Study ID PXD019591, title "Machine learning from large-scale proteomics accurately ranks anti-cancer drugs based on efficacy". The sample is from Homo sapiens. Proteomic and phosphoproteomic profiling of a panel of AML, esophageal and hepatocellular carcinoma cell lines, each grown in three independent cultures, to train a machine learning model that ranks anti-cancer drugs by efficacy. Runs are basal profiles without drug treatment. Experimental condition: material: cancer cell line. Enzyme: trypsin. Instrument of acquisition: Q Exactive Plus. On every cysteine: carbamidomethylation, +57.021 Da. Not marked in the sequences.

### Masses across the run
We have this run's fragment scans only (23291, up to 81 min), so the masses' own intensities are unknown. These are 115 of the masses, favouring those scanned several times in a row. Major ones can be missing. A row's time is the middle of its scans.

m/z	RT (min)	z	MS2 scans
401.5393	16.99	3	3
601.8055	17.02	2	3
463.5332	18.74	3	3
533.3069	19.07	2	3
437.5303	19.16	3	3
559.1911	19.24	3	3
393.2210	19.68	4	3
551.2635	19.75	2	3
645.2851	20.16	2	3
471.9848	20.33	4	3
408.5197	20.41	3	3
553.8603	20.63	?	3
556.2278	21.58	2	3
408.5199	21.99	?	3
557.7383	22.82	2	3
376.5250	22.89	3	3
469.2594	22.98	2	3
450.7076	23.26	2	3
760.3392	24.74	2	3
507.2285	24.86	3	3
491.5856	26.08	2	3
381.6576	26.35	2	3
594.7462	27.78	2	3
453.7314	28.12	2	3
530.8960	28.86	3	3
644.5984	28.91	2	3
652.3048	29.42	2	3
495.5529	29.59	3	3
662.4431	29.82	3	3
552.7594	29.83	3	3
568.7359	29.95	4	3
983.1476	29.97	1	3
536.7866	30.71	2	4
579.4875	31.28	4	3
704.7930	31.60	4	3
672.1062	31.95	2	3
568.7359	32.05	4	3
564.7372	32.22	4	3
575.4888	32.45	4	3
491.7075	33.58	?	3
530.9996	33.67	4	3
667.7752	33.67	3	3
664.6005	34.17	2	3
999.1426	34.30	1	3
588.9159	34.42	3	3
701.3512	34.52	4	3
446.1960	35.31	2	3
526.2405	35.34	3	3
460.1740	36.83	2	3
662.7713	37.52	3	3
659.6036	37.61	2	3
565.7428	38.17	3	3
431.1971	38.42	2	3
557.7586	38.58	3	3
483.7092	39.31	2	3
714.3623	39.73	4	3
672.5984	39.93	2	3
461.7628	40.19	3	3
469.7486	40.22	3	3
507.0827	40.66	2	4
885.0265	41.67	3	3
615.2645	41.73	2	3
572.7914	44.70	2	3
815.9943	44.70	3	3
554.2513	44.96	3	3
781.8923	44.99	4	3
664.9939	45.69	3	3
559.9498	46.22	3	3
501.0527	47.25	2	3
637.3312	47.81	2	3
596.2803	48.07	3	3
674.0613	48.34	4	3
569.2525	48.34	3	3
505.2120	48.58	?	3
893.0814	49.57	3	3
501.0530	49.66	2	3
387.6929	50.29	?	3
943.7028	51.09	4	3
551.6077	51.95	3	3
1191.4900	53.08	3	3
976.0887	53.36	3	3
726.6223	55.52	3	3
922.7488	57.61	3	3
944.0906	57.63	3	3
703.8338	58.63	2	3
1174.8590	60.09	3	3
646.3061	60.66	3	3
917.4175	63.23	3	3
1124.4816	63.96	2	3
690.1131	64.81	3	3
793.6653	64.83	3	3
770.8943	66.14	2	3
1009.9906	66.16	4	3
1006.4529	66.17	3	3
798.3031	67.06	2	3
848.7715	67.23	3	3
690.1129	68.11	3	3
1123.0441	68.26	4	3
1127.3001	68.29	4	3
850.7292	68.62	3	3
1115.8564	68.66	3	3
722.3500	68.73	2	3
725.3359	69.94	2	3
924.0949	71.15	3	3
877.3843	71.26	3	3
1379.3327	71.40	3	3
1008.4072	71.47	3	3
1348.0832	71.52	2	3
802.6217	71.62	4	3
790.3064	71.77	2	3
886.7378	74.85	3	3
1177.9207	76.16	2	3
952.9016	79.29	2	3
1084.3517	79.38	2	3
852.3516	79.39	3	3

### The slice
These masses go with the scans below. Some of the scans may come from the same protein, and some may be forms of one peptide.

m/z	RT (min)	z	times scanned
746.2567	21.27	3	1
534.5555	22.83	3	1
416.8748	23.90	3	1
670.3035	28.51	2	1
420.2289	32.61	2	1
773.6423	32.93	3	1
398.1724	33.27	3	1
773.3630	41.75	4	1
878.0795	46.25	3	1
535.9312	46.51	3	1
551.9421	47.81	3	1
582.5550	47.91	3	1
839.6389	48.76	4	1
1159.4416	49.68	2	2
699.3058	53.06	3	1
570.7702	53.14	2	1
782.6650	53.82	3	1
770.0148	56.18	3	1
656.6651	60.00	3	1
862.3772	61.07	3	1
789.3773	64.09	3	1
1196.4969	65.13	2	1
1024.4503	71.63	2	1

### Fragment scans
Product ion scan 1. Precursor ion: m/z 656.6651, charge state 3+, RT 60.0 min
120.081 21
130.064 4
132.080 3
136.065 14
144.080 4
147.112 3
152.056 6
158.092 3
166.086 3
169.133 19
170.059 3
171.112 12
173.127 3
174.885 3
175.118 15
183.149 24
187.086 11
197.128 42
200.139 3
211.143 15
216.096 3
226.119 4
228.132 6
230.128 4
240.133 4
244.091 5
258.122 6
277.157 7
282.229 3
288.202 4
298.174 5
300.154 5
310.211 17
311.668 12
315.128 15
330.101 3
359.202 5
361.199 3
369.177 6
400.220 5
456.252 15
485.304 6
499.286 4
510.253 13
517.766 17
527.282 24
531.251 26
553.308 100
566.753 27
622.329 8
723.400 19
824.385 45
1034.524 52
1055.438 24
Assignments: 175.118 (y1 +R), 359.202 (y3 +PS), 456.252 (y4 +P), 553.308 (y5 +P), 277.157 (y5^2), 566.753 (y10^2), 171.112 (b2 +VA), 300.154 (b3 +E), 527.282 (b5 +NI), 723.400 (b7 +PV), 158.092 (y1-NH3), 622.329 (y6-H3PO4), 311.668 (y6-H3PO4^2), 369.177 (y7-H3PO4^2), 824.385 (y8-H3PO4), 1034.524 (y10-H3PO4), 517.766 (y10-H3PO4^2), 510.253 (b5-NH3), 499.286 (a5), 169.133 (int PV-CO), 183.149 (int IP-CO), 197.128 (int PV), 200.139 (int NI-CO), 211.143 (int IP), 216.096 (int EN-CO), 228.132 (int NI), 244.091 (int EN), 298.174 (int PLS), 310.211 (int IPV), 315.128 (int AEN)
Match: VAENIPVIPLSDS[Phospho]PPPSR [confident]
Source protein: NK-tumor recognition protein (NKTR, P30414)

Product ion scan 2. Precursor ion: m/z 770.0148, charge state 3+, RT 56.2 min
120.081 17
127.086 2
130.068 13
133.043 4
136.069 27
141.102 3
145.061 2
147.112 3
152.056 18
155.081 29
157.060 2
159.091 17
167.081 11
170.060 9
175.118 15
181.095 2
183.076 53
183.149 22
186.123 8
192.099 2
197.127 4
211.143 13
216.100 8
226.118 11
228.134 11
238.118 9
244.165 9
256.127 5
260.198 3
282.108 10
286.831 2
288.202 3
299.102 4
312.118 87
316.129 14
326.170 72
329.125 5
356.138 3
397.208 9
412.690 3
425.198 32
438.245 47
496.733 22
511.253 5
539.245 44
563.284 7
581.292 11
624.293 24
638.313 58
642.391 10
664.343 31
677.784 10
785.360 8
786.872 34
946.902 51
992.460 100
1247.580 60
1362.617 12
Assignments: 147.112 (y1 +K), 438.245 (y4 +PGH), 664.343 (y6 +PE), 412.690 (y7^2 +C), 992.460 (y9 +PA), 496.733 (y9^2), 1247.580 (y12 +PSA), 624.293 (y12^2), 1362.617 (y13 +D), 786.872 (y15^2 +PI), 183.076 (b2-H3PO4), 312.118 (b3-H3PO4), 425.198 (b4-H3PO4), 539.245 (b5-H3PO4), 638.313 (b6-H3PO4), 127.086 (int PG-CO), 155.081 (int PG), 183.149 (int PI-CO), 197.127 (int VP), 211.143 (int PI), 228.134 (int LN), 238.118 (int PSA-H2O), 256.127 (int PSA), 326.170 (int PID), 329.125 (int PAC), 581.292 (int PIDPSA), 133.043 (C(cam) immonium)
Match: [Acetyl]-S[Phospho]AELNVPIDPSAPACPEPGHK [confident]
Source protein: Protein orai-2 (ORAI2, Q96SN7)

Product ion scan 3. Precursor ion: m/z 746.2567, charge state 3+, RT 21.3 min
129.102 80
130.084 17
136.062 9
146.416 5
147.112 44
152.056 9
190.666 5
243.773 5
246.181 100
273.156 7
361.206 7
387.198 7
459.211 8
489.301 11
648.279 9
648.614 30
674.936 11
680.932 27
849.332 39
Assignments: 147.112 (y1 +K), 246.181 (y2 +V), 361.206 (y3 +D), 489.301 (y4 +K), 273.156 (b3 +SGK), 387.198 (b4 +N), 129.102 (y1-H2O), 459.211 (y8-H3PO4^2)
Match: SGKNS[Phospho]QEDS[Phospho]EDS[Phospho]EDKDVK [leaning] / S[Phospho]GKNS[Phospho]QEDSEDS[Phospho]EDKDVK [doubtful] / S[Phospho]GKNSQEDS[Phospho]EDS[Phospho]EDKDVK [doubtful]
Source protein: Nuclear ubiquitous casein and cyclin-dependent kinase substrate 1 (NUCKS1, Q9H1E3), if the peptide is right

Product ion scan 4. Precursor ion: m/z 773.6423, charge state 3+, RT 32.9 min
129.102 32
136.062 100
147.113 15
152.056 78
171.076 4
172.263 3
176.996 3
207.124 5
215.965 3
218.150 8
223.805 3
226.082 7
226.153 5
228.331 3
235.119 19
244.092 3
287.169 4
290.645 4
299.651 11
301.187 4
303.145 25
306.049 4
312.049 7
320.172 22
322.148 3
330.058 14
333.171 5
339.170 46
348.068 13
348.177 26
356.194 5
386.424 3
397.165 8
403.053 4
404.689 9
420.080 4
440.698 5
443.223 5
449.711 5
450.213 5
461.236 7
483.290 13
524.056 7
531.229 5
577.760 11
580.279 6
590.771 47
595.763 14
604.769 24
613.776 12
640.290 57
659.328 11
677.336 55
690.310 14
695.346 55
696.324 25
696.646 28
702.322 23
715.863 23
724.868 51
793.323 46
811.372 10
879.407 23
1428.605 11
Assignments: 147.113 (y1 +K), 218.150 (y2 +A), 793.323 (y7), 397.165 (y7^2), 320.172 (b2 +YR), 811.372 (b7), 129.102 (y1-H2O), 287.169 (y3-H3PO4), 461.236 (y5-H3PO4), 299.651 (y6-H3PO4^2), 695.346 (y7-H3PO4), 348.177 (y7-H3PO4^2), 303.145 (b2-NH3), 440.698 (b8-H3PO4^2), 613.776 (b12-H3PO4^2)
Match: YRPGYSSS[Phospho]STSAAMPHSSS[Phospho]AK [doubtful] / YRPGYSSSSTS[Phospho]AAMPHSSS[Phospho]AK [doubtful] / YRPGYSSSS[Phospho]TSAAMPHSSS[Phospho]AK [doubtful] / YRPGYSSS[Phospho]STSAAMPHS[Phospho]SSAK [doubtful]
Source protein: Palmitoyltransferase ZDHHC5 (ZDHHC5, Q9C0B5), if the peptide is right

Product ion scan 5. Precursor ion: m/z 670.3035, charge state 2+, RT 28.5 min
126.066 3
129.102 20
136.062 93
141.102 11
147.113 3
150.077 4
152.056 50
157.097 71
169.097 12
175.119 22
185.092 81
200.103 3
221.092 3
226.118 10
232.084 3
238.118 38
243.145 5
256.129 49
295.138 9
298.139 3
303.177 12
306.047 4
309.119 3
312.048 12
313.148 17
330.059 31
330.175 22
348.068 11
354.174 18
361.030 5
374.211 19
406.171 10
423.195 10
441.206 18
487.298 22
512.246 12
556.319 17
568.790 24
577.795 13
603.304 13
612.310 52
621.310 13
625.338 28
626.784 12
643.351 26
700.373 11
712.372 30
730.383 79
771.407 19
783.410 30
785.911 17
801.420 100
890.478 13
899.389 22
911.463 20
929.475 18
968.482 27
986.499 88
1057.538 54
Assignments: 175.119 (y1 +R), 303.177 (y2 +Q), 374.211 (y3 +A), 487.298 (y4 +L), 899.389 (y8), 626.784 (y12^2), 185.092 (b2 +SP), 256.129 (b3 +A), 313.148 (b4 +G), 441.206 (b5 +Q), 512.246 (b6 +A), 556.319 (y5-H3PO4), 643.351 (y6-H3PO4), 730.383 (y7-H3PO4), 406.171 (y7-NH3^2), 801.420 (y8-H3PO4), 929.475 (y9-H3PO4), 986.499 (y10-H3PO4), 1057.538 (y11-H3PO4), 577.795 (y12-H3PO4^2), 238.118 (b3-H2O), 295.138 (b4-H2O), 423.195 (b5-H2O), 157.097 (a2), 621.310 (prec-H3PO4^2), 141.102 (int PA-CO), 169.097 (int PA), 200.103 (int QA), 226.118 (int PAG), 354.174 (int PAGQ)
Match: SPAGQASSS[Phospho]LAQR [fairly confident] / SPAGQASS[Phospho]SLAQR [doubtful]
Source protein: Isoform 2 of Diacylglycerol kinase zeta (DGKZ, Q13574-1)

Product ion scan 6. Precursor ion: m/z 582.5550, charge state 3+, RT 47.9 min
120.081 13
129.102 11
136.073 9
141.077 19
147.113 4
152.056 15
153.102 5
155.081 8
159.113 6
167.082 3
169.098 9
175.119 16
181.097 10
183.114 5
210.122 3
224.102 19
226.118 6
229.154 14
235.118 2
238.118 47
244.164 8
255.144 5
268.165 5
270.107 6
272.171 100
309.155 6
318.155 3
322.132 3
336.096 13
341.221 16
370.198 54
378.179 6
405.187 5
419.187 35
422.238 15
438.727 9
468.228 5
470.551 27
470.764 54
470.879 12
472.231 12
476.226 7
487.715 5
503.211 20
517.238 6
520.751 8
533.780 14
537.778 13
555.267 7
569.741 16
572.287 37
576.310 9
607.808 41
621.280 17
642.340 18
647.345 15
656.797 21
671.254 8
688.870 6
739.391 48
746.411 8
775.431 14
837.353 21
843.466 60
Assignments: 175.119 (y1 +R), 272.171 (y2 +P), 419.187 (y7^2), 487.715 (y8^2 +H), 503.211 (y13^3), 336.096 (b3 +S[Phospho]AP), 255.144 (y2-NH3), 472.231 (y4-H3PO4), 642.340 (y6-H3PO4), 739.391 (y7-H3PO4), 370.198 (y7-H3PO4^2), 438.727 (y8-H3PO4^2), 537.778 (y10-H3PO4^2), 621.280 (y11-H3PO4^2), 656.797 (y12-H3PO4^2), 238.118 (b3-H3PO4), 309.155 (b4-H3PO4), 155.081 (int PG), 169.098 (int AP), 235.118 (int HP), 268.165 (int PGL), 671.254 (int PAS[Phospho]PTH)
Match: S[Phospho]APAS[Phospho]PTHPGLMS[Phospho]PR [fairly confident]
Source protein: Forkhead box protein K1 (FOXK1, P85037)

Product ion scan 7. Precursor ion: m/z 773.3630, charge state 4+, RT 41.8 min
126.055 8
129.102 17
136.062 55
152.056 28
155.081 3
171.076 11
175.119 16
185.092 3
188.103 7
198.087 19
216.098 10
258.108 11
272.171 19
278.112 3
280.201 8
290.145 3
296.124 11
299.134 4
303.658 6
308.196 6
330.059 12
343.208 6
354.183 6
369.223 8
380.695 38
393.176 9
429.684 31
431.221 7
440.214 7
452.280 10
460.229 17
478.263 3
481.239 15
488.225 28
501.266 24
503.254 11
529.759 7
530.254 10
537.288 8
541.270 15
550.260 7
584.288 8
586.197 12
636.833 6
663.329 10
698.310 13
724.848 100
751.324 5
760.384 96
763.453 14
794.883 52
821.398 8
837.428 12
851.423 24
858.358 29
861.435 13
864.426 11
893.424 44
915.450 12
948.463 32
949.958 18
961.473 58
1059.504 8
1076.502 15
Assignments: 175.119 (y1 +R), 272.171 (y2 +P), 343.208 (y3 +A), 537.288 (y5 +GH), 858.358 (y8 +PGS[Phospho]), 429.684 (y8^2), 216.098 (b2 +QS), 303.658 (y6-H3PO4^2), 663.329 (y7-H3PO4), 760.384 (y8-H3PO4), 380.695 (y8-H3PO4^2), 861.435 (y9-H3PO4), 431.221 (y9-H3PO4^2), 948.463 (y10-H3PO4), 724.848 (y15-H3PO4^2), 198.087 (b2-H2O), 296.124 (b3-NH3), 393.176 (b4-NH3), 821.398 (b16-H2O^2), 893.424 (b18-H2O^2), 949.958 (b19-H2O^2), 188.103 (a2), 155.081 (int PG), 185.092 (int SP), 308.196 (int PPL), 440.214 (int PGLGD), 698.310 (int PGREEE)
Match: QSPPLPGREEEPGLGDSGIQSTPGS[Phospho]GHAPR [fairly confident]
Source protein: Palmitoyltransferase ZDHHC5 (ZDHHC5, Q9C0B5)

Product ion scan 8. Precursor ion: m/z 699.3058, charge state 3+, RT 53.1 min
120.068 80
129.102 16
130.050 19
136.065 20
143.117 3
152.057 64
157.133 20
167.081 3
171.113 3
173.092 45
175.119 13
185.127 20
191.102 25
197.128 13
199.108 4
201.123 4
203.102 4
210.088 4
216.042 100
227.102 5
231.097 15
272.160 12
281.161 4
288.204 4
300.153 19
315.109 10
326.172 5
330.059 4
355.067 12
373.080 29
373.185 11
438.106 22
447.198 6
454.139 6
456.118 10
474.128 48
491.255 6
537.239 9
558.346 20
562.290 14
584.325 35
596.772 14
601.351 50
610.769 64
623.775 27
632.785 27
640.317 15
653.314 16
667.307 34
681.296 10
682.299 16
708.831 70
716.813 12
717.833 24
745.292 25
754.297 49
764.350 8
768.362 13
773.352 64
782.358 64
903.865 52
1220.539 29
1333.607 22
Assignments: 120.068 (y1 +T), 191.102 (y2 +A), 185.127 (b2 +IA), 300.153 (b3 +D), 537.239 (b10^2), 1220.539 (b11 +F), 610.769 (b11^2), 1333.607 (b12 +L), 667.307 (b12^2), 717.833 (b13^2 +T), 782.358 (b14^2 +E), 903.865 (b15^2 +Y[Phospho]), 173.092 (y2-H2O), 745.292 (y6-H2O), 708.831 (b13-H2O^2), 773.352 (b14-H2O^2), 157.133 (a2), 272.160 (a3), 143.117 (int VA-CO), 171.113 (int VA), 199.108 (int PE-CO), 203.102 (int TE-CO), 227.102 (int PE), 231.097 (int TE), 355.067 (int EY[Phospho]-H2O), 373.080 (int EY[Phospho]), 456.118 (int TEY[Phospho]-H2O), 474.128 (int TEY[Phospho]), 216.042 (Y(ph) immonium)
Match: IADPEHDHTGFLTEY[Phospho]VAT [fairly confident] / IADPEHDHTGFLT[Phospho]EYVAT [doubtful]
Source protein: Mitogen-activated protein kinase 3 (MAPK3, P27361)

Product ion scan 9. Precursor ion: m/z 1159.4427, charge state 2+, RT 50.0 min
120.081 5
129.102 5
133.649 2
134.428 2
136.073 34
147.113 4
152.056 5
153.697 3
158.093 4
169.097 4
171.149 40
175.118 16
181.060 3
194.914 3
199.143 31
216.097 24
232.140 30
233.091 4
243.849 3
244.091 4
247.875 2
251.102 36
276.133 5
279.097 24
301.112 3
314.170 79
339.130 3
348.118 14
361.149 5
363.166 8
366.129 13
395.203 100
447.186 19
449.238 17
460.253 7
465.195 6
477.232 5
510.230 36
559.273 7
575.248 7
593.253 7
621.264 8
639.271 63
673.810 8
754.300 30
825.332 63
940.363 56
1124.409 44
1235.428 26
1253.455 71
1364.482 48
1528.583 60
Assignments: 175.118 (y1 +R), 232.140 (y2 +G), 395.203 (y3 +Y), 510.230 (y4 +D), 639.271 (y5 +E), 754.300 (y6 +D), 825.332 (y7 +A), 940.363 (y8 +D), 199.143 (b2 +VV), 314.170 (b3 +D), 477.232 (b4 +Y), 158.093 (y1-NH3), 621.264 (y5-H2O), 1124.409 (y10-H3PO4), 1253.455 (y11-H3PO4), 1528.583 (y13-H3PO4), 171.149 (a2), 449.238 (a4), 216.097 (int SQ), 233.091 (int YS-H2O), 251.102 (int YS), 276.133 (int QF), 279.097 (int DY), 348.118 (int DYS-H2O), 363.166 (int SQF), 366.129 (int DYS), 465.195 (int VDYS), 120.081 (F immonium), 136.073 (Y immonium)
Match: VVDYSQFQES[Phospho]DDADEDYGR [confident]
Source protein: Nuclear ubiquitous casein and cyclin-dependent kinase substrate 1 (NUCKS1, Q9H1E3)

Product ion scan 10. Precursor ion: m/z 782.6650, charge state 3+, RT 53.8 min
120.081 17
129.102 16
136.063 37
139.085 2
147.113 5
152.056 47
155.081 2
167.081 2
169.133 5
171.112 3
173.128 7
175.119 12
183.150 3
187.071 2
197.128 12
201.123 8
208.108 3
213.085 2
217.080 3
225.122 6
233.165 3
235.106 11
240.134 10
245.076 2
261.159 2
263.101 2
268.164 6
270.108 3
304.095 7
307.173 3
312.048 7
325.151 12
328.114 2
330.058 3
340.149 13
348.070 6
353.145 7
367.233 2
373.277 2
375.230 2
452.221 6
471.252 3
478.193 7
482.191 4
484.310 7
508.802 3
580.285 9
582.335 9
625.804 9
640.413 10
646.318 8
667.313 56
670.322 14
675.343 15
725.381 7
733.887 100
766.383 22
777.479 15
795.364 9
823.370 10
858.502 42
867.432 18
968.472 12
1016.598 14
Assignments: 175.119 (y1 +R), 452.221 (y3 +NY), 580.285 (y4 +Q), 667.313 (y5 +S), 766.383 (y6 +V), 867.432 (y7 +T), 968.472 (y8 +T), 225.122 (b2 +[Gln->pyro-Glu]-QI), 340.149 (b3 +D), 325.151 (y5-H2O^2), 197.128 (a2)
Match: [Gln->pyro-Glu]-QIDSS[Phospho]PVGGETDETTVSQNYR [tentative] / [Gln->pyro-Glu]-QIDSSPVGGET[Phospho]DETTVSQNYR [doubtful] / [Gln->pyro-Glu]-QIDS[Phospho]SPVGGETDETTVSQNYR [doubtful]
Source protein: Protein transport protein Sec16A (SEC16A, O15027)

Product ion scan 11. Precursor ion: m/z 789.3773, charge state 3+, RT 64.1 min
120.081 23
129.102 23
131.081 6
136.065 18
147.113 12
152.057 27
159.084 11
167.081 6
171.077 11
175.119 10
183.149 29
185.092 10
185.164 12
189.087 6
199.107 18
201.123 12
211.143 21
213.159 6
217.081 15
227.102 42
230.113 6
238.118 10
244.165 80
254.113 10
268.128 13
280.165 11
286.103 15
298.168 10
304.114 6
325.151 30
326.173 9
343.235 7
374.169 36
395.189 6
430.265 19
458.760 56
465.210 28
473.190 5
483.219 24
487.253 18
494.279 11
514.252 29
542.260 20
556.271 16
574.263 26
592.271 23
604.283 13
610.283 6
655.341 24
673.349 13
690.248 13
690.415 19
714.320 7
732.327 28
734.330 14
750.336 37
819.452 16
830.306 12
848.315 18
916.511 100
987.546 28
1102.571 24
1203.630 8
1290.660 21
Assignments: 147.113 (y1 +K), 244.165 (y2 +P), 343.235 (y3 +V), 430.265 (y4 +S), 690.415 (y6 +FL), 819.452 (y7 +E), 916.511 (y8 +P), 458.760 (y8^2), 987.546 (y9 +A), 494.279 (y9^2), 1102.571 (y10 +D), 1203.630 (y11 +T), 1290.660 (y12 +S), 129.102 (y1-H2O), 238.118 (b3-H3PO4), 325.151 (b4-H3PO4), 483.219 (b6-H3PO4), 848.315 (b9-H2O), 167.081 (int PS-H2O), 171.077 (int ST-H2O), 183.149 (int PL-CO), 185.092 (int PS), 189.087 (int ST), 199.107 (int TP), 201.123 (int LS), 211.143 (int PL), 217.081 (int TD), 227.102 (int PE), 286.103 (int STD-H2O), 304.114 (int STD), 374.169 (int PEF), 487.253 (int PEFL), 514.252 (int PLSTD), 120.081 (F immonium)
Match: S[Phospho]APSSAPSTPLSTDAPEFLSVPK [doubtful] / SAPS[Phospho]SAPSTPLSTDAPEFLSVPK [doubtful] / SAPSSAPST[Phospho]PLSTDAPEFLSVPK [doubtful] / SAPSS[Phospho]APSTPLSTDAPEFLSVPK [doubtful]
Source protein: Cytoplasmic phosphatidylinositol transfer protein 1 (PITPNC1, Q9UKF7)

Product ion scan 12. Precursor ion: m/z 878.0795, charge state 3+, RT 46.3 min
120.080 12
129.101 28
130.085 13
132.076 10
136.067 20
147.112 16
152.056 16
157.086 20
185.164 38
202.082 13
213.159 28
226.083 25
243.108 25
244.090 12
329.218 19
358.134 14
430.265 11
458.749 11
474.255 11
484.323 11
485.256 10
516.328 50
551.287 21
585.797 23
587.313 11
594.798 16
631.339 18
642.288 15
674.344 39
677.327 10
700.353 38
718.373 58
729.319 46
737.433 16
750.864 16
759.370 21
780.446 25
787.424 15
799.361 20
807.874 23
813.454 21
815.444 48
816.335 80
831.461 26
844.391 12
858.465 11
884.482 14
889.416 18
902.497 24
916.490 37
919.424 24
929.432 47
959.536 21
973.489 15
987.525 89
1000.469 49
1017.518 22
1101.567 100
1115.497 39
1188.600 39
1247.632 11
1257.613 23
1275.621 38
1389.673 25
Assignments: 147.112 (y1 +K), 642.288 (y5), 729.319 (y6 +S), 929.432 (y8 +LS), 1000.469 (y9 +A), 1115.497 (y10 +D), 213.159 (b2 +VL), 516.328 (b4 +FR), 815.444 (b7 +PSD), 916.490 (b8 +T), 458.749 (b8^2), 987.525 (b9 +A), 1101.567 (b10 +N), 551.287 (b10^2), 1188.600 (b11 +S), 594.798 (b11^2), 1275.621 (b12 +S), 1389.673 (b13 +N), 759.370 (b14^2 +Q), 129.101 (y1-H2O), 130.085 (y1-NH3), 329.218 (y3-H3PO4), 430.265 (y4-H3PO4), 631.339 (y6-H3PO4), 718.373 (y7-H3PO4), 831.461 (y8-H3PO4), 902.497 (y9-H3PO4), 1017.518 (y10-H3PO4), 485.256 (b9-H2O^2), 585.797 (b11-H2O^2), 1257.613 (b12-H2O), 807.874 (b15-H2O^2), 185.164 (a2), 959.536 (a9), 1247.632 (a12), 202.082 (int NS), 243.108 (int NQ), 358.134 (int NQD), 120.080 (F immonium)
Match: VLFRPSDTANSSNQDALSSNTS[Phospho]LK [fairly confident] / VLFRPSDTANSSNQDALSSNT[Phospho]SLK [doubtful]
Source protein: ER membrane protein complex subunit 5 (MMGT1, Q8N4V1)

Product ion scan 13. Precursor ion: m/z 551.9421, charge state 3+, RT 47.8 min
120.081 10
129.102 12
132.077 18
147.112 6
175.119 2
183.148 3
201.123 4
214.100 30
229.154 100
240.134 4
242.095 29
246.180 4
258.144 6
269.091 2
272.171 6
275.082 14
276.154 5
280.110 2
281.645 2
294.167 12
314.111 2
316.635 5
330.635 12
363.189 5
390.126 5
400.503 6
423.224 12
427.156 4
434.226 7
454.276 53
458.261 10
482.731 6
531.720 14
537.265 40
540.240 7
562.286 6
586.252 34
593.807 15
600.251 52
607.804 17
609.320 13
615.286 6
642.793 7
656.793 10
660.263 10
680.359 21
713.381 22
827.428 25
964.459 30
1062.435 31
Assignments: 229.154 (y2 +PL), 294.167 (b2 +RH), 660.263 (b5 +S[Phospho]AQ), 330.635 (b5^2), 1062.435 (b9), 531.720 (b9^2), 600.251 (b10^2 +H), 656.793 (b11^2 +I), 276.154 (b2-H2O), 363.189 (b3-H3PO4), 434.226 (b4-H3PO4), 562.286 (b5-H3PO4), 281.645 (b5-H3PO4^2), 964.459 (b9-H3PO4), 482.731 (b9-H3PO4^2), 607.804 (b11-H3PO4^2), 201.123 (int LS), 427.156 (int SSDH)
Match: RHS[Phospho]AQLSSDHIIPL [confident]
Source protein: Zinc finger protein 106 (ZNF106, Q9H2Y7)

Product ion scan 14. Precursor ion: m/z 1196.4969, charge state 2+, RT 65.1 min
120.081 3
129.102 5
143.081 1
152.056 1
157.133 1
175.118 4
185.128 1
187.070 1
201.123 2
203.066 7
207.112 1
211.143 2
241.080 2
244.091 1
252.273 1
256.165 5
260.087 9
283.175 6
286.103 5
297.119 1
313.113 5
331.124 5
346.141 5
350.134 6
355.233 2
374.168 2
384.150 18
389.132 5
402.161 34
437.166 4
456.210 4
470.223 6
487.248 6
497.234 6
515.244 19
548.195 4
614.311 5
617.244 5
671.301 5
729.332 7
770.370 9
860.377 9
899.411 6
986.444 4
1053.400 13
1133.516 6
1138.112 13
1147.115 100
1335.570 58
Assignments: 260.087 (b3 +SGD), 331.124 (b4 +A), 402.161 (b5 +A), 515.244 (b6 +I), 614.311 (b7 +V), 729.332 (b8 +D), 860.377 (b9 +M), 203.066 (y2-H3PO4), 350.134 (y3-H3PO4), 437.166 (y4-H3PO4), 1053.400 (y9-H3PO4), 1335.570 (y12-H3PO4), 313.113 (b4-H2O), 384.150 (b5-H2O), 497.234 (b6-H2O), 374.168 (a5), 487.248 (a6), 143.081 (int AA), 157.133 (int AI-CO), 185.128 (int AI), 187.070 (int DA), 244.091 (int GDA), 256.165 (int AAI), 283.175 (int PGK), 346.141 (int VDM), 355.233 (int AAIV), 389.132 (int PMC), 617.244 (int PMCVE), 671.301 (int PGKPMC), 120.081 (F immonium)
Match: SGDAAIVDMVPGKPMCVESFS[Phospho]D [leaning] / SGDAAIVDMVPGKPMCVES[Phospho]FSD [doubtful]
Source protein: Elongation factor 1-alpha 1 (EEF1A1, P68104) (or a close relative)

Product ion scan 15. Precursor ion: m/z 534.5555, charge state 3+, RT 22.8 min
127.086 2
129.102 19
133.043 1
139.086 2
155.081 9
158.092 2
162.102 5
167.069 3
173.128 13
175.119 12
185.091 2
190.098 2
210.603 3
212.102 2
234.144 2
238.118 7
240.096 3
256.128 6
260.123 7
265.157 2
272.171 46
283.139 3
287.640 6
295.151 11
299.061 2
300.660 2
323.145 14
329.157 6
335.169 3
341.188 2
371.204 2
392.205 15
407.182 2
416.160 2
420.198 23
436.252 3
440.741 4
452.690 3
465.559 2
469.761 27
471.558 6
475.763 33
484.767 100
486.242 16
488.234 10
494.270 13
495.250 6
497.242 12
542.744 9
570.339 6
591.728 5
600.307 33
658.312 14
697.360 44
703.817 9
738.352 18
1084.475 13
Assignments: 260.123 (y3 +PGS), 600.307 (y6 +PSR), 300.660 (y6^2), 591.728 (y11^2), 155.081 (b2 +PG), 212.102 (b3 +G), 283.139 (b4 +A), 420.198 (b5 +H), 210.603 (b5^2), 287.640 (b7^2 +PG), 335.169 (y7-H3PO4^2), 1084.475 (y11-H3PO4), 542.744 (y11-H3PO4^2), 703.817 (y15-H3PO4^2), 329.157 (b8-H2O^2), 452.690 (b10-H3PO4^2), 127.086 (a2), 392.205 (a5), 238.118 (int PGT-H2O), 256.128 (int PGT), 323.145 (int GGAH), 416.160 (int PGTC), 133.043 (C(cam) immonium)
Match: PGGAHPGTCS[Phospho]PSRPGS [fairly confident] / PGGAHPGT[Phospho]CSPSRPGS [doubtful]
Source protein: CDK5 regulatory subunit-associated protein 2 (CDK5RAP2, Q96SN8)

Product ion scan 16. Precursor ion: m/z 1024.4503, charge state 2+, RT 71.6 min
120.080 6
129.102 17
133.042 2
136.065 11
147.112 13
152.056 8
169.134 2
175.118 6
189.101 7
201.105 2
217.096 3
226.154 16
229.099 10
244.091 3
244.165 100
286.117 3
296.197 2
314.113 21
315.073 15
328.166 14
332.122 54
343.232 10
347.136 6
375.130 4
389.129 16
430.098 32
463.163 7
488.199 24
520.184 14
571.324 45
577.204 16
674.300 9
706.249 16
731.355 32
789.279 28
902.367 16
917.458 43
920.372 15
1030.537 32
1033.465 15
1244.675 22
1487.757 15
Assignments: 147.112 (y1 +K), 244.165 (y2 +P), 343.232 (y3 +V), 571.324 (y5 +PM), 731.355 (y6 +C), 917.458 (y8 +SV), 1030.537 (y9 +L), 1244.675 (y11 +TL), 1487.757 (y14 +GGE), 315.073 (b2 +S[Phospho]F), 430.098 (b3 +D), 129.102 (y1-H2O), 226.154 (y2-H2O), 217.096 (b2-H3PO4), 332.122 (b3-H3PO4), 463.163 (b4-H3PO4), 520.184 (b5-H3PO4), 577.204 (b6-H3PO4), 706.249 (b7-H3PO4), 920.372 (b9-H3PO4), 1033.465 (b10-H3PO4), 201.105 (int PM-CO), 229.099 (int PM), 244.091 (int GGE), 328.166 (int PMV), 347.136 (int SVC), 375.130 (int MGGE), 389.129 (int CPM), 488.199 (int VCPM), 120.080 (F immonium), 133.042 (C(cam) immonium)
Match: S[Phospho]FDMGGETLLSVCPMVPK [confident]
Source protein: Isoform 2 of Potassium voltage-gated channel subfamily KQT member 5 (KCNQ5, Q9NR82-2) (or a close relative)

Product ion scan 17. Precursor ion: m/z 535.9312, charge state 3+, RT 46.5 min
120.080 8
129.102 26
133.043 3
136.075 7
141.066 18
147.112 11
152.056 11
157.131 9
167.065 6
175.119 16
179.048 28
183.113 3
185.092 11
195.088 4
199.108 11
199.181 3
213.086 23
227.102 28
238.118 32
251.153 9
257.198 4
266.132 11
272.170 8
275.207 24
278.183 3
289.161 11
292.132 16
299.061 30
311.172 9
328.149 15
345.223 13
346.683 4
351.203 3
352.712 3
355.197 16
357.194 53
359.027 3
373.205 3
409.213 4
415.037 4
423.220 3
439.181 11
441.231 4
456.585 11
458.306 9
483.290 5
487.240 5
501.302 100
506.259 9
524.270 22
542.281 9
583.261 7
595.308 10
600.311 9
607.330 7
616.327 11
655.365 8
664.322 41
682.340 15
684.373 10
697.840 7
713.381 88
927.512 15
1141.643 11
Assignments: 147.112 (y1 +K), 275.207 (y2 +K), 501.302 (y4 +PE), 251.153 (y4^2), 616.327 (y5 +D), 713.381 (y6 +P), 357.194 (y6^2), 927.512 (y8 +TL), 1141.643 (y10 +TL), 684.373 (y12^2 +PE), 456.585 (y12^3), 129.102 (y1-H2O), 257.198 (y2-H2O), 483.290 (y4-H2O), 141.066 (b2-H3PO4), 238.118 (b3-H3PO4), 682.340 (b7-H3PO4), 185.092 (int PD-CO), 199.108 (int PE-CO), 213.086 (int PD), 227.102 (int PE), 328.149 (int PET), 355.197 (int PEK), 423.220 (int LPDP), 439.181 (int PDPE), 441.231 (int PETL), 542.281 (int PETLT), 655.365 (int PETLTL)
Match: S[Phospho]APETLTLPDPEKK [confident]
Source protein: Cytoplasmic phosphatidylinositol transfer protein 1 (PITPNC1, Q9UKF7)

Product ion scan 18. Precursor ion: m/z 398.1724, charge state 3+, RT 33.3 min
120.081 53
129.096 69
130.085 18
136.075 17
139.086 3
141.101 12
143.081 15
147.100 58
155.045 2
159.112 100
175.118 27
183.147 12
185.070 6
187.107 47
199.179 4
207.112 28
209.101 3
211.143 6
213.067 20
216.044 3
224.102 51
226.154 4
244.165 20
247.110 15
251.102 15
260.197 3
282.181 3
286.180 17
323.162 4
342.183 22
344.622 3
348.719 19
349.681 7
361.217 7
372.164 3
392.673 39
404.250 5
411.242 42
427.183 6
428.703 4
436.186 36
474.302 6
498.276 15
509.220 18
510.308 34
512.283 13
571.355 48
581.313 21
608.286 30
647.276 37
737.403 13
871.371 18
Assignments: 260.197 (y2 +LK), 159.112 (y3^2 +G), 404.250 (y4 +S), 647.276 (y5 +Y[Phospho]), 392.673 (y6^2 +H), 871.371 (y7 +S), 436.186 (y7^2), 130.085 (y1-NH3), 427.183 (y7-H2O^2), 372.164 (int FSH), 120.081 (F immonium), 136.075 (Y immonium), 216.044 (Y(ph) immonium)
Match: SSFSHY[Phospho]SGLK [confident]
Source protein: SERPINE1 mRNA-binding protein 1 (SERBP1, Q8NC51)

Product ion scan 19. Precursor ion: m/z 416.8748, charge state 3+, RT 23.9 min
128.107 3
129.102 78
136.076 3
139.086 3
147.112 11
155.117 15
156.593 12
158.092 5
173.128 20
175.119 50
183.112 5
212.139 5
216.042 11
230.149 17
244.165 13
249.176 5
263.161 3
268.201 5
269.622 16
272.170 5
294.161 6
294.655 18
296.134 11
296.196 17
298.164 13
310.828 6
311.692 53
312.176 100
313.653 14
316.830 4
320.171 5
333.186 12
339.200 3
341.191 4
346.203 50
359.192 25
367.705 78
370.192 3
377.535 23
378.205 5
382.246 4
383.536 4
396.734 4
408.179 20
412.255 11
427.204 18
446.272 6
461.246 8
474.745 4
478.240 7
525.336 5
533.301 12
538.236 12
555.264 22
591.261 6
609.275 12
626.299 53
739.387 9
Assignments: 175.119 (y1 +R), 312.176 (y2 +H), 156.593 (y2^2), 427.204 (y3 +D), 555.264 (y4 +Q), 626.299 (y5 +A), 313.653 (y5^2), 739.387 (y6 +I), 370.192 (y6^2), 230.149 (b2 +TK), 158.092 (y1-NH3), 538.236 (y4-NH3), 269.622 (y4-NH3^2), 609.275 (y5-NH3), 461.246 (y8-H3PO4^2), 212.139 (b2-H2O), 412.255 (b4-H3PO4), 525.336 (b5-H3PO4)
Match: TKS[Phospho]LIAQDHR [confident]
Source protein: Rho guanine nucleotide exchange factor 10 (ARHGEF10, O15013)

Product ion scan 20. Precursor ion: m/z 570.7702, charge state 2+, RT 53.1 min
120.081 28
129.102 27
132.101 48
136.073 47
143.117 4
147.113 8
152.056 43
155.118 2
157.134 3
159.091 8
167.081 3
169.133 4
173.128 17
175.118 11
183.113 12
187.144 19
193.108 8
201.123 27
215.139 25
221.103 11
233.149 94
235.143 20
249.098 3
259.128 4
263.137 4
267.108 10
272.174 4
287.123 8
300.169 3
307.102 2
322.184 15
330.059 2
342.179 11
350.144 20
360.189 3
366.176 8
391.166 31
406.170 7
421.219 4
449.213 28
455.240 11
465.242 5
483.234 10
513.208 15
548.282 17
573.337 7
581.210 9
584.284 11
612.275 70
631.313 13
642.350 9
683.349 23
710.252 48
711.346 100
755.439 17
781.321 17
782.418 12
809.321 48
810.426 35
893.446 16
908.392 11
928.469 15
Assignments: 132.101 (y1 +L), 233.149 (y2 +T), 263.137 (b2 +VY), 581.210 (b4 +T[Phospho]H), 710.252 (b5 +E), 809.321 (b6 +V), 908.392 (b7 +V), 215.139 (y2-H2O), 483.234 (b4-H3PO4), 612.275 (b5-H3PO4), 711.346 (b6-H3PO4), 235.143 (a2), 781.321 (a6), 173.128 (int VT-CO), 183.113 (int VT-H2O), 201.123 (int VT), 249.098 (int HE-H2O), 267.108 (int HE), 366.176 (int HEV), 465.242 (int HEVV), 136.073 (Y immonium)
Match: VYT[Phospho]HEVVTL [confident]
Source protein: Cyclin-dependent kinase 1 (CDK1, P06493)

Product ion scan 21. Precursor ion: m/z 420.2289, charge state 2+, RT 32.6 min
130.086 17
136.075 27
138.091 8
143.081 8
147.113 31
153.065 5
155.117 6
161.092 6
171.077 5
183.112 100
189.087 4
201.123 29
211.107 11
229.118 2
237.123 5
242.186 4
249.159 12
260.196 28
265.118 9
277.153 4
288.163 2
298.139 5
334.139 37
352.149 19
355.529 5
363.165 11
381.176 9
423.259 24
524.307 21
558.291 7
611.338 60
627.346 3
Assignments: 147.113 (y1 +K), 260.196 (y2 +I), 423.259 (y3 +Y), 524.307 (y4 +T), 611.338 (y5 +S), 229.118 (b2 +EV), 130.086 (y1-NH3), 242.186 (y2-H2O), 211.107 (b2-H2O), 298.139 (b3-H2O), 201.123 (a2), 161.092 (int ST-CO), 171.077 (int ST-H2O), 189.087 (int ST), 237.123 (int TY-CO), 249.159 (int YI-CO), 265.118 (int TY), 277.153 (int YI), 334.139 (int STY-H2O), 352.149 (int STY), 136.075 (Y immonium)
Match: EVSTYIK [fairly confident]
Source protein: Elongation factor 1-alpha 1 (EEF1A1, P68104) (or a close relative)

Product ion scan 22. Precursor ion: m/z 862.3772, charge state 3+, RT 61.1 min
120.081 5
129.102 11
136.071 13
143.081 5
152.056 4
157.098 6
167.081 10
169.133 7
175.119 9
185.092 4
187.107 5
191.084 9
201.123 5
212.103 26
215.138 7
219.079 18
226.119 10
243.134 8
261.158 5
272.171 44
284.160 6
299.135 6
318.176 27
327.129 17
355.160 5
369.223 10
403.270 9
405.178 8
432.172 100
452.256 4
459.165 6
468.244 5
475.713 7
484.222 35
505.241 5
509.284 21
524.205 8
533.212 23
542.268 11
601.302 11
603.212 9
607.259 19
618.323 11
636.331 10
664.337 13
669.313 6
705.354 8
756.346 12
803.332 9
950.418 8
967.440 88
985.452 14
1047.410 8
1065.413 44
Assignments: 175.119 (y1 +R), 272.171 (y2 +P), 607.259 (y5 +PAS[Phospho]), 1065.413 (y9), 533.212 (y9^2), 219.079 (b2 +SM), 405.178 (b4 +VS), 601.302 (b6 +PV), 509.284 (y5-H3PO4), 669.313 (y6-H3PO4), 756.346 (y7-H3PO4), 967.440 (y9-H3PO4), 1047.410 (y9-H2O), 524.205 (y9-H2O^2), 484.222 (b5-H2O), 191.084 (a2), 157.098 (int SP-CO), 167.081 (int SP-H2O), 185.092 (int SP), 187.107 (int VS), 201.123 (int IS), 212.103 (int PN), 215.138 (int TI), 284.160 (int VSP), 299.135 (int PNS), 459.165 (int PNSC)
Match: SMVSPVPS[Phospho]PTGTISVPNSCPAS[Phospho]PR [tentative] / SMVSPVPSPTGTIS[Phospho]VPNSCPAS[Phospho]PR [doubtful] / SMVSPVPSPTGT[Phospho]ISVPNSCPAS[Phospho]PR [doubtful] / SMVSPVPSPT[Phospho]GTISVPNSCPAS[Phospho]PR [doubtful]
Source protein: Forkhead box protein K1 (FOXK1, P85037)

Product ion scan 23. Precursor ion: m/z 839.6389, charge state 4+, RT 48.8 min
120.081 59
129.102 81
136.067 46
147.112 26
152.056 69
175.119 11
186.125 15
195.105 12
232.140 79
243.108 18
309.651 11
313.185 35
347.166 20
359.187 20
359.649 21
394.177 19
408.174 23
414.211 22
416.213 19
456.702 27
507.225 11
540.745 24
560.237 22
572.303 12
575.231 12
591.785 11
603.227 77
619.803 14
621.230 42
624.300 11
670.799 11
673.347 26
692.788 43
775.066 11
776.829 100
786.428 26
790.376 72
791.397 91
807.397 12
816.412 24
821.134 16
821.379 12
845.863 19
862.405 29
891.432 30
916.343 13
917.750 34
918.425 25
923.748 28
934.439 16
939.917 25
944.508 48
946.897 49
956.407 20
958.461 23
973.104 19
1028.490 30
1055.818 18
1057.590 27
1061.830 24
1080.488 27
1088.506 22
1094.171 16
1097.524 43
Assignments: 147.112 (y1 +K), 416.213 (b4), 572.303 (b6 +GV), 673.347 (b7 +T), 786.428 (b8 +L), 944.508 (b10 +TG), 1057.590 (b11 +I), 934.439 (b18^2), 973.104 (b28^3), 129.102 (y1-H2O)
Match: KATDGVTLTGINQTGDQS[Phospho]LPS[Phospho]KPSSVSSYEK [doubtful] / KATDGVTLTGINQT[Phospho]GDQS[Phospho]LPSKPSSVSSYEK [doubtful] / KATDGVTLTGINQTGDQSLPSKPSS[Phospho]VSS[Phospho]YEK [doubtful] / KATDGVTLTGINQTGDQSLPS[Phospho]KPSSVS[Phospho]SYEK [doubtful]
Source protein: Isoform 2 of Protein kinase C and casein kinase substrate in neurons protein 2 (PACSIN2, Q9UNF0-2), if the peptide is right

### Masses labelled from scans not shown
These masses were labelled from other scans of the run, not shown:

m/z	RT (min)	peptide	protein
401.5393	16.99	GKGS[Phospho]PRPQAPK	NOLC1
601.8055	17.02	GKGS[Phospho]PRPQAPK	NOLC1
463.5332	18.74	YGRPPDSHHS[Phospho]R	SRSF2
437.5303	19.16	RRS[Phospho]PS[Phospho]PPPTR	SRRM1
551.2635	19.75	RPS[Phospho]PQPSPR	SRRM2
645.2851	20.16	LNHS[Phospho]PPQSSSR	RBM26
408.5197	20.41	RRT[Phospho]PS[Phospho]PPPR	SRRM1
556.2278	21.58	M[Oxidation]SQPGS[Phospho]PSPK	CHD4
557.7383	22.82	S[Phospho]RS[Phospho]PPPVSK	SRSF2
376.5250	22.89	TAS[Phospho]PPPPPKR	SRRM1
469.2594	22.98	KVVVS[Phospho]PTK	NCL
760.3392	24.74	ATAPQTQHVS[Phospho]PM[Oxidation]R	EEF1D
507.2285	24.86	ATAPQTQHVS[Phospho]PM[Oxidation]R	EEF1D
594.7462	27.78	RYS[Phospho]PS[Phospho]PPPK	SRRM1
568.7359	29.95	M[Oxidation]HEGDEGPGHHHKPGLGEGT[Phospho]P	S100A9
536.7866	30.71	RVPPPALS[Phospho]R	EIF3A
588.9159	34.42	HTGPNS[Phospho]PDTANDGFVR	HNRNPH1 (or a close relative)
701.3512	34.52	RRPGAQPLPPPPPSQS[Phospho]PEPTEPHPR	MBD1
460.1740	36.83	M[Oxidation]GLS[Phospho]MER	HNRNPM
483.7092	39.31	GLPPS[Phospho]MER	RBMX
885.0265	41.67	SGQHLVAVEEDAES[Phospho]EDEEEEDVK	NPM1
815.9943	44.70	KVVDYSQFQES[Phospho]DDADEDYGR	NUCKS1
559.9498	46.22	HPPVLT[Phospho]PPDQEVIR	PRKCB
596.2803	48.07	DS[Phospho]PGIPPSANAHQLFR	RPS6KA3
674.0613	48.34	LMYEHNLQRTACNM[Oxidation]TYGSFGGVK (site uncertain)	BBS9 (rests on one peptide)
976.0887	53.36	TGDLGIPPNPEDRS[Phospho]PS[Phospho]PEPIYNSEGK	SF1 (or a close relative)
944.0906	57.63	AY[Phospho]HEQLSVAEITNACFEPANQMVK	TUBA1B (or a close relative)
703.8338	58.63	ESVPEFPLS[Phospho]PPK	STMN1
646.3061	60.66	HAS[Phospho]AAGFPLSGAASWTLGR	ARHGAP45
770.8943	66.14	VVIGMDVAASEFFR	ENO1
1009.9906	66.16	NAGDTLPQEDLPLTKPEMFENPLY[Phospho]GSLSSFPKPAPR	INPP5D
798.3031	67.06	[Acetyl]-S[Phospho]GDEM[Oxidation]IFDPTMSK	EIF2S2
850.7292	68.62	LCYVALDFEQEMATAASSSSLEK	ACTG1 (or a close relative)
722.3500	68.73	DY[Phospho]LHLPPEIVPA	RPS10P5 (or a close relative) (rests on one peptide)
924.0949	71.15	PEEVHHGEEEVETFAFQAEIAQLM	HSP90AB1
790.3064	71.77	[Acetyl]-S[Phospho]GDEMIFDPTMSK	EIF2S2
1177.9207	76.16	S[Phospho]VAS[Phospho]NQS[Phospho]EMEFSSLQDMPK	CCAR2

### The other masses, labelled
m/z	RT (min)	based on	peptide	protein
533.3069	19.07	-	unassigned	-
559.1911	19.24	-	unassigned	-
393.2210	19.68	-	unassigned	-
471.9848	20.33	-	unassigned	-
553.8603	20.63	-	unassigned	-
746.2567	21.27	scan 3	SGKNS[Phospho]QEDS[Phospho]EDS[Phospho]EDKDVK (uncertain)	NUCKS1, if the peptide is right
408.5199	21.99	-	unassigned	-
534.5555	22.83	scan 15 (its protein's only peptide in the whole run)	PGGAHPGTCS[Phospho]PSRPGS (site uncertain)	CDK5RAP2 (rests on one peptide)
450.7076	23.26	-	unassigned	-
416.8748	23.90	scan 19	TKS[Phospho]LIAQDHR	ARHGEF10
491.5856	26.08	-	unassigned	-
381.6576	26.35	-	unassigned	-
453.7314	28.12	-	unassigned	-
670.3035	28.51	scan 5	SPAGQASSS[Phospho]LAQR (site uncertain)	DGKZ
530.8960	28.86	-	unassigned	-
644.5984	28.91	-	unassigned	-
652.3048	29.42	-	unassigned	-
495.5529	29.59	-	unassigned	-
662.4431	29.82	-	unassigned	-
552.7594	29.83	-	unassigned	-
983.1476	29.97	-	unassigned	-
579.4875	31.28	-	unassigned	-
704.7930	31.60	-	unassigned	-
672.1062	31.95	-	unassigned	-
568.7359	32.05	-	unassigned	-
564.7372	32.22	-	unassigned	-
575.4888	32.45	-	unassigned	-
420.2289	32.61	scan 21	EVSTYIK	EEF1A1 (or a close relative)
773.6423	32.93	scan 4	YRPGYSSS[Phospho]STSAAMPHSSS[Phospho]AK (only a guess)	ZDHHC5, if the peptide is right
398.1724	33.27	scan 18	SSFSHY[Phospho]SGLK	SERBP1
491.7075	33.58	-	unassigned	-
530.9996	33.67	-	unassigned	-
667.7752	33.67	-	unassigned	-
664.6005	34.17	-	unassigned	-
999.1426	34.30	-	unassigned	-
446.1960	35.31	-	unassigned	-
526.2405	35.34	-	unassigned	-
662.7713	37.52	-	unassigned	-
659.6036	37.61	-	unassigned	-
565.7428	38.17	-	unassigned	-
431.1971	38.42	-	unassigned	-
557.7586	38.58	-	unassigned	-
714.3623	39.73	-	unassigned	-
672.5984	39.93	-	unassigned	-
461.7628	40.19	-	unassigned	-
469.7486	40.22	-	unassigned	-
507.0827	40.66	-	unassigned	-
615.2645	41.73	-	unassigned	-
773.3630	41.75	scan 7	QSPPLPGREEEPGLGDSGIQSTPGS[Phospho]GHAPR	ZDHHC5
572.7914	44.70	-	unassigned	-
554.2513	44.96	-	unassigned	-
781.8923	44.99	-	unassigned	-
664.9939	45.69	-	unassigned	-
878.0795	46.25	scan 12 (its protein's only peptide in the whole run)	VLFRPSDTANSSNQDALSSNTS[Phospho]LK (site uncertain)	MMGT1 (rests on one peptide)
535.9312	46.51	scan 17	S[Phospho]APETLTLPDPEKK	PITPNC1
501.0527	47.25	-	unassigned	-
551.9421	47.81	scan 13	RHS[Phospho]AQLSSDHIIPL	ZNF106
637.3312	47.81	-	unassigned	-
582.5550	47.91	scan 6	S[Phospho]APAS[Phospho]PTHPGLMS[Phospho]PR	FOXK1
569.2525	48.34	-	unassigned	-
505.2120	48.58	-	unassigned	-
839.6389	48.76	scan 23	KATDGVTLTGINQTGDQS[Phospho]LPS[Phospho]KPSSVSSYEK (only a guess)	PACSIN2, if the peptide is right
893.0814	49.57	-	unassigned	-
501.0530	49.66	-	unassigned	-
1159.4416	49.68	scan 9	VVDYSQFQES[Phospho]DDADEDYGR	NUCKS1
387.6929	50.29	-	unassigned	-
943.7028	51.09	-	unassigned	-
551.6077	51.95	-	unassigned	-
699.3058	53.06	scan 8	IADPEHDHTGFLTEY[Phospho]VAT (site uncertain)	MAPK3
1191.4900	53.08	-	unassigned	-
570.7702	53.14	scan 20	VYT[Phospho]HEVVTL	CDK1
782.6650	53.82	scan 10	[Gln->pyro-Glu]-QIDSS[Phospho]PVGGETDETTVSQNYR (site uncertain)	SEC16A
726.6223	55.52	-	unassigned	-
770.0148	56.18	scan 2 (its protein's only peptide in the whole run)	[Acetyl]-S[Phospho]AELNVPIDPSAPACPEPGHK	ORAI2 (rests on one peptide)
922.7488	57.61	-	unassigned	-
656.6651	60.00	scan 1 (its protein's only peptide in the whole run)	VAENIPVIPLSDS[Phospho]PPPSR	NKTR (rests on one peptide)
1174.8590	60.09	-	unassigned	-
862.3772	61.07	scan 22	SMVSPVPS[Phospho]PTGTISVPNSCPAS[Phospho]PR (site uncertain)	FOXK1
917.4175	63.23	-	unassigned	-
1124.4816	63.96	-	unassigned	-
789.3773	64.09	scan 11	S[Phospho]APSSAPSTPLSTDAPEFLSVPK (site uncertain)	PITPNC1
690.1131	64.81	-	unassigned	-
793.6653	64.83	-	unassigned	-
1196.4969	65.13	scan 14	SGDAAIVDMVPGKPMCVESFS[Phospho]D (site uncertain)	EEF1A1 (or a close relative)
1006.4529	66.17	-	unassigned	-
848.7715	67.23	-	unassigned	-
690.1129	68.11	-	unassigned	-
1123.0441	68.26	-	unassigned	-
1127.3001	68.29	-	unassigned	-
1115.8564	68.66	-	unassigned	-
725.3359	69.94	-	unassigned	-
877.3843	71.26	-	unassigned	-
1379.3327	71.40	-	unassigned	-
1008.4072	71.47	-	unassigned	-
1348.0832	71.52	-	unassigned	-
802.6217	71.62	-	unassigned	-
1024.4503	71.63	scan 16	S[Phospho]FDMGGETLLSVCPMVPK	KCNQ5 (or a close relative)
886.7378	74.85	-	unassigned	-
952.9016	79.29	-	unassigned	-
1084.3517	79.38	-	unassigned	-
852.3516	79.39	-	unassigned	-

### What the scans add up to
- Scans 6 and 22: 2 peptides of Forkhead box protein K1 (FOXK1, P85037). These scans cover residues 236-259 and 416-430 of its 733 residues.
- Scans 11 and 17: 2 peptides of Cytoplasmic phosphatidylinositol transfer protein 1 (PITPNC1, Q9UKF7). These scans cover residues 270-292 and 299-312 of its 332 residues.
- Scans 14 and 21: 2 peptides of Elongation factor 1-alpha 1 (EEF1A1, P68104). These scans cover residues 173-179 and 396-417 of its 462 residues. Each could also come from a close relative.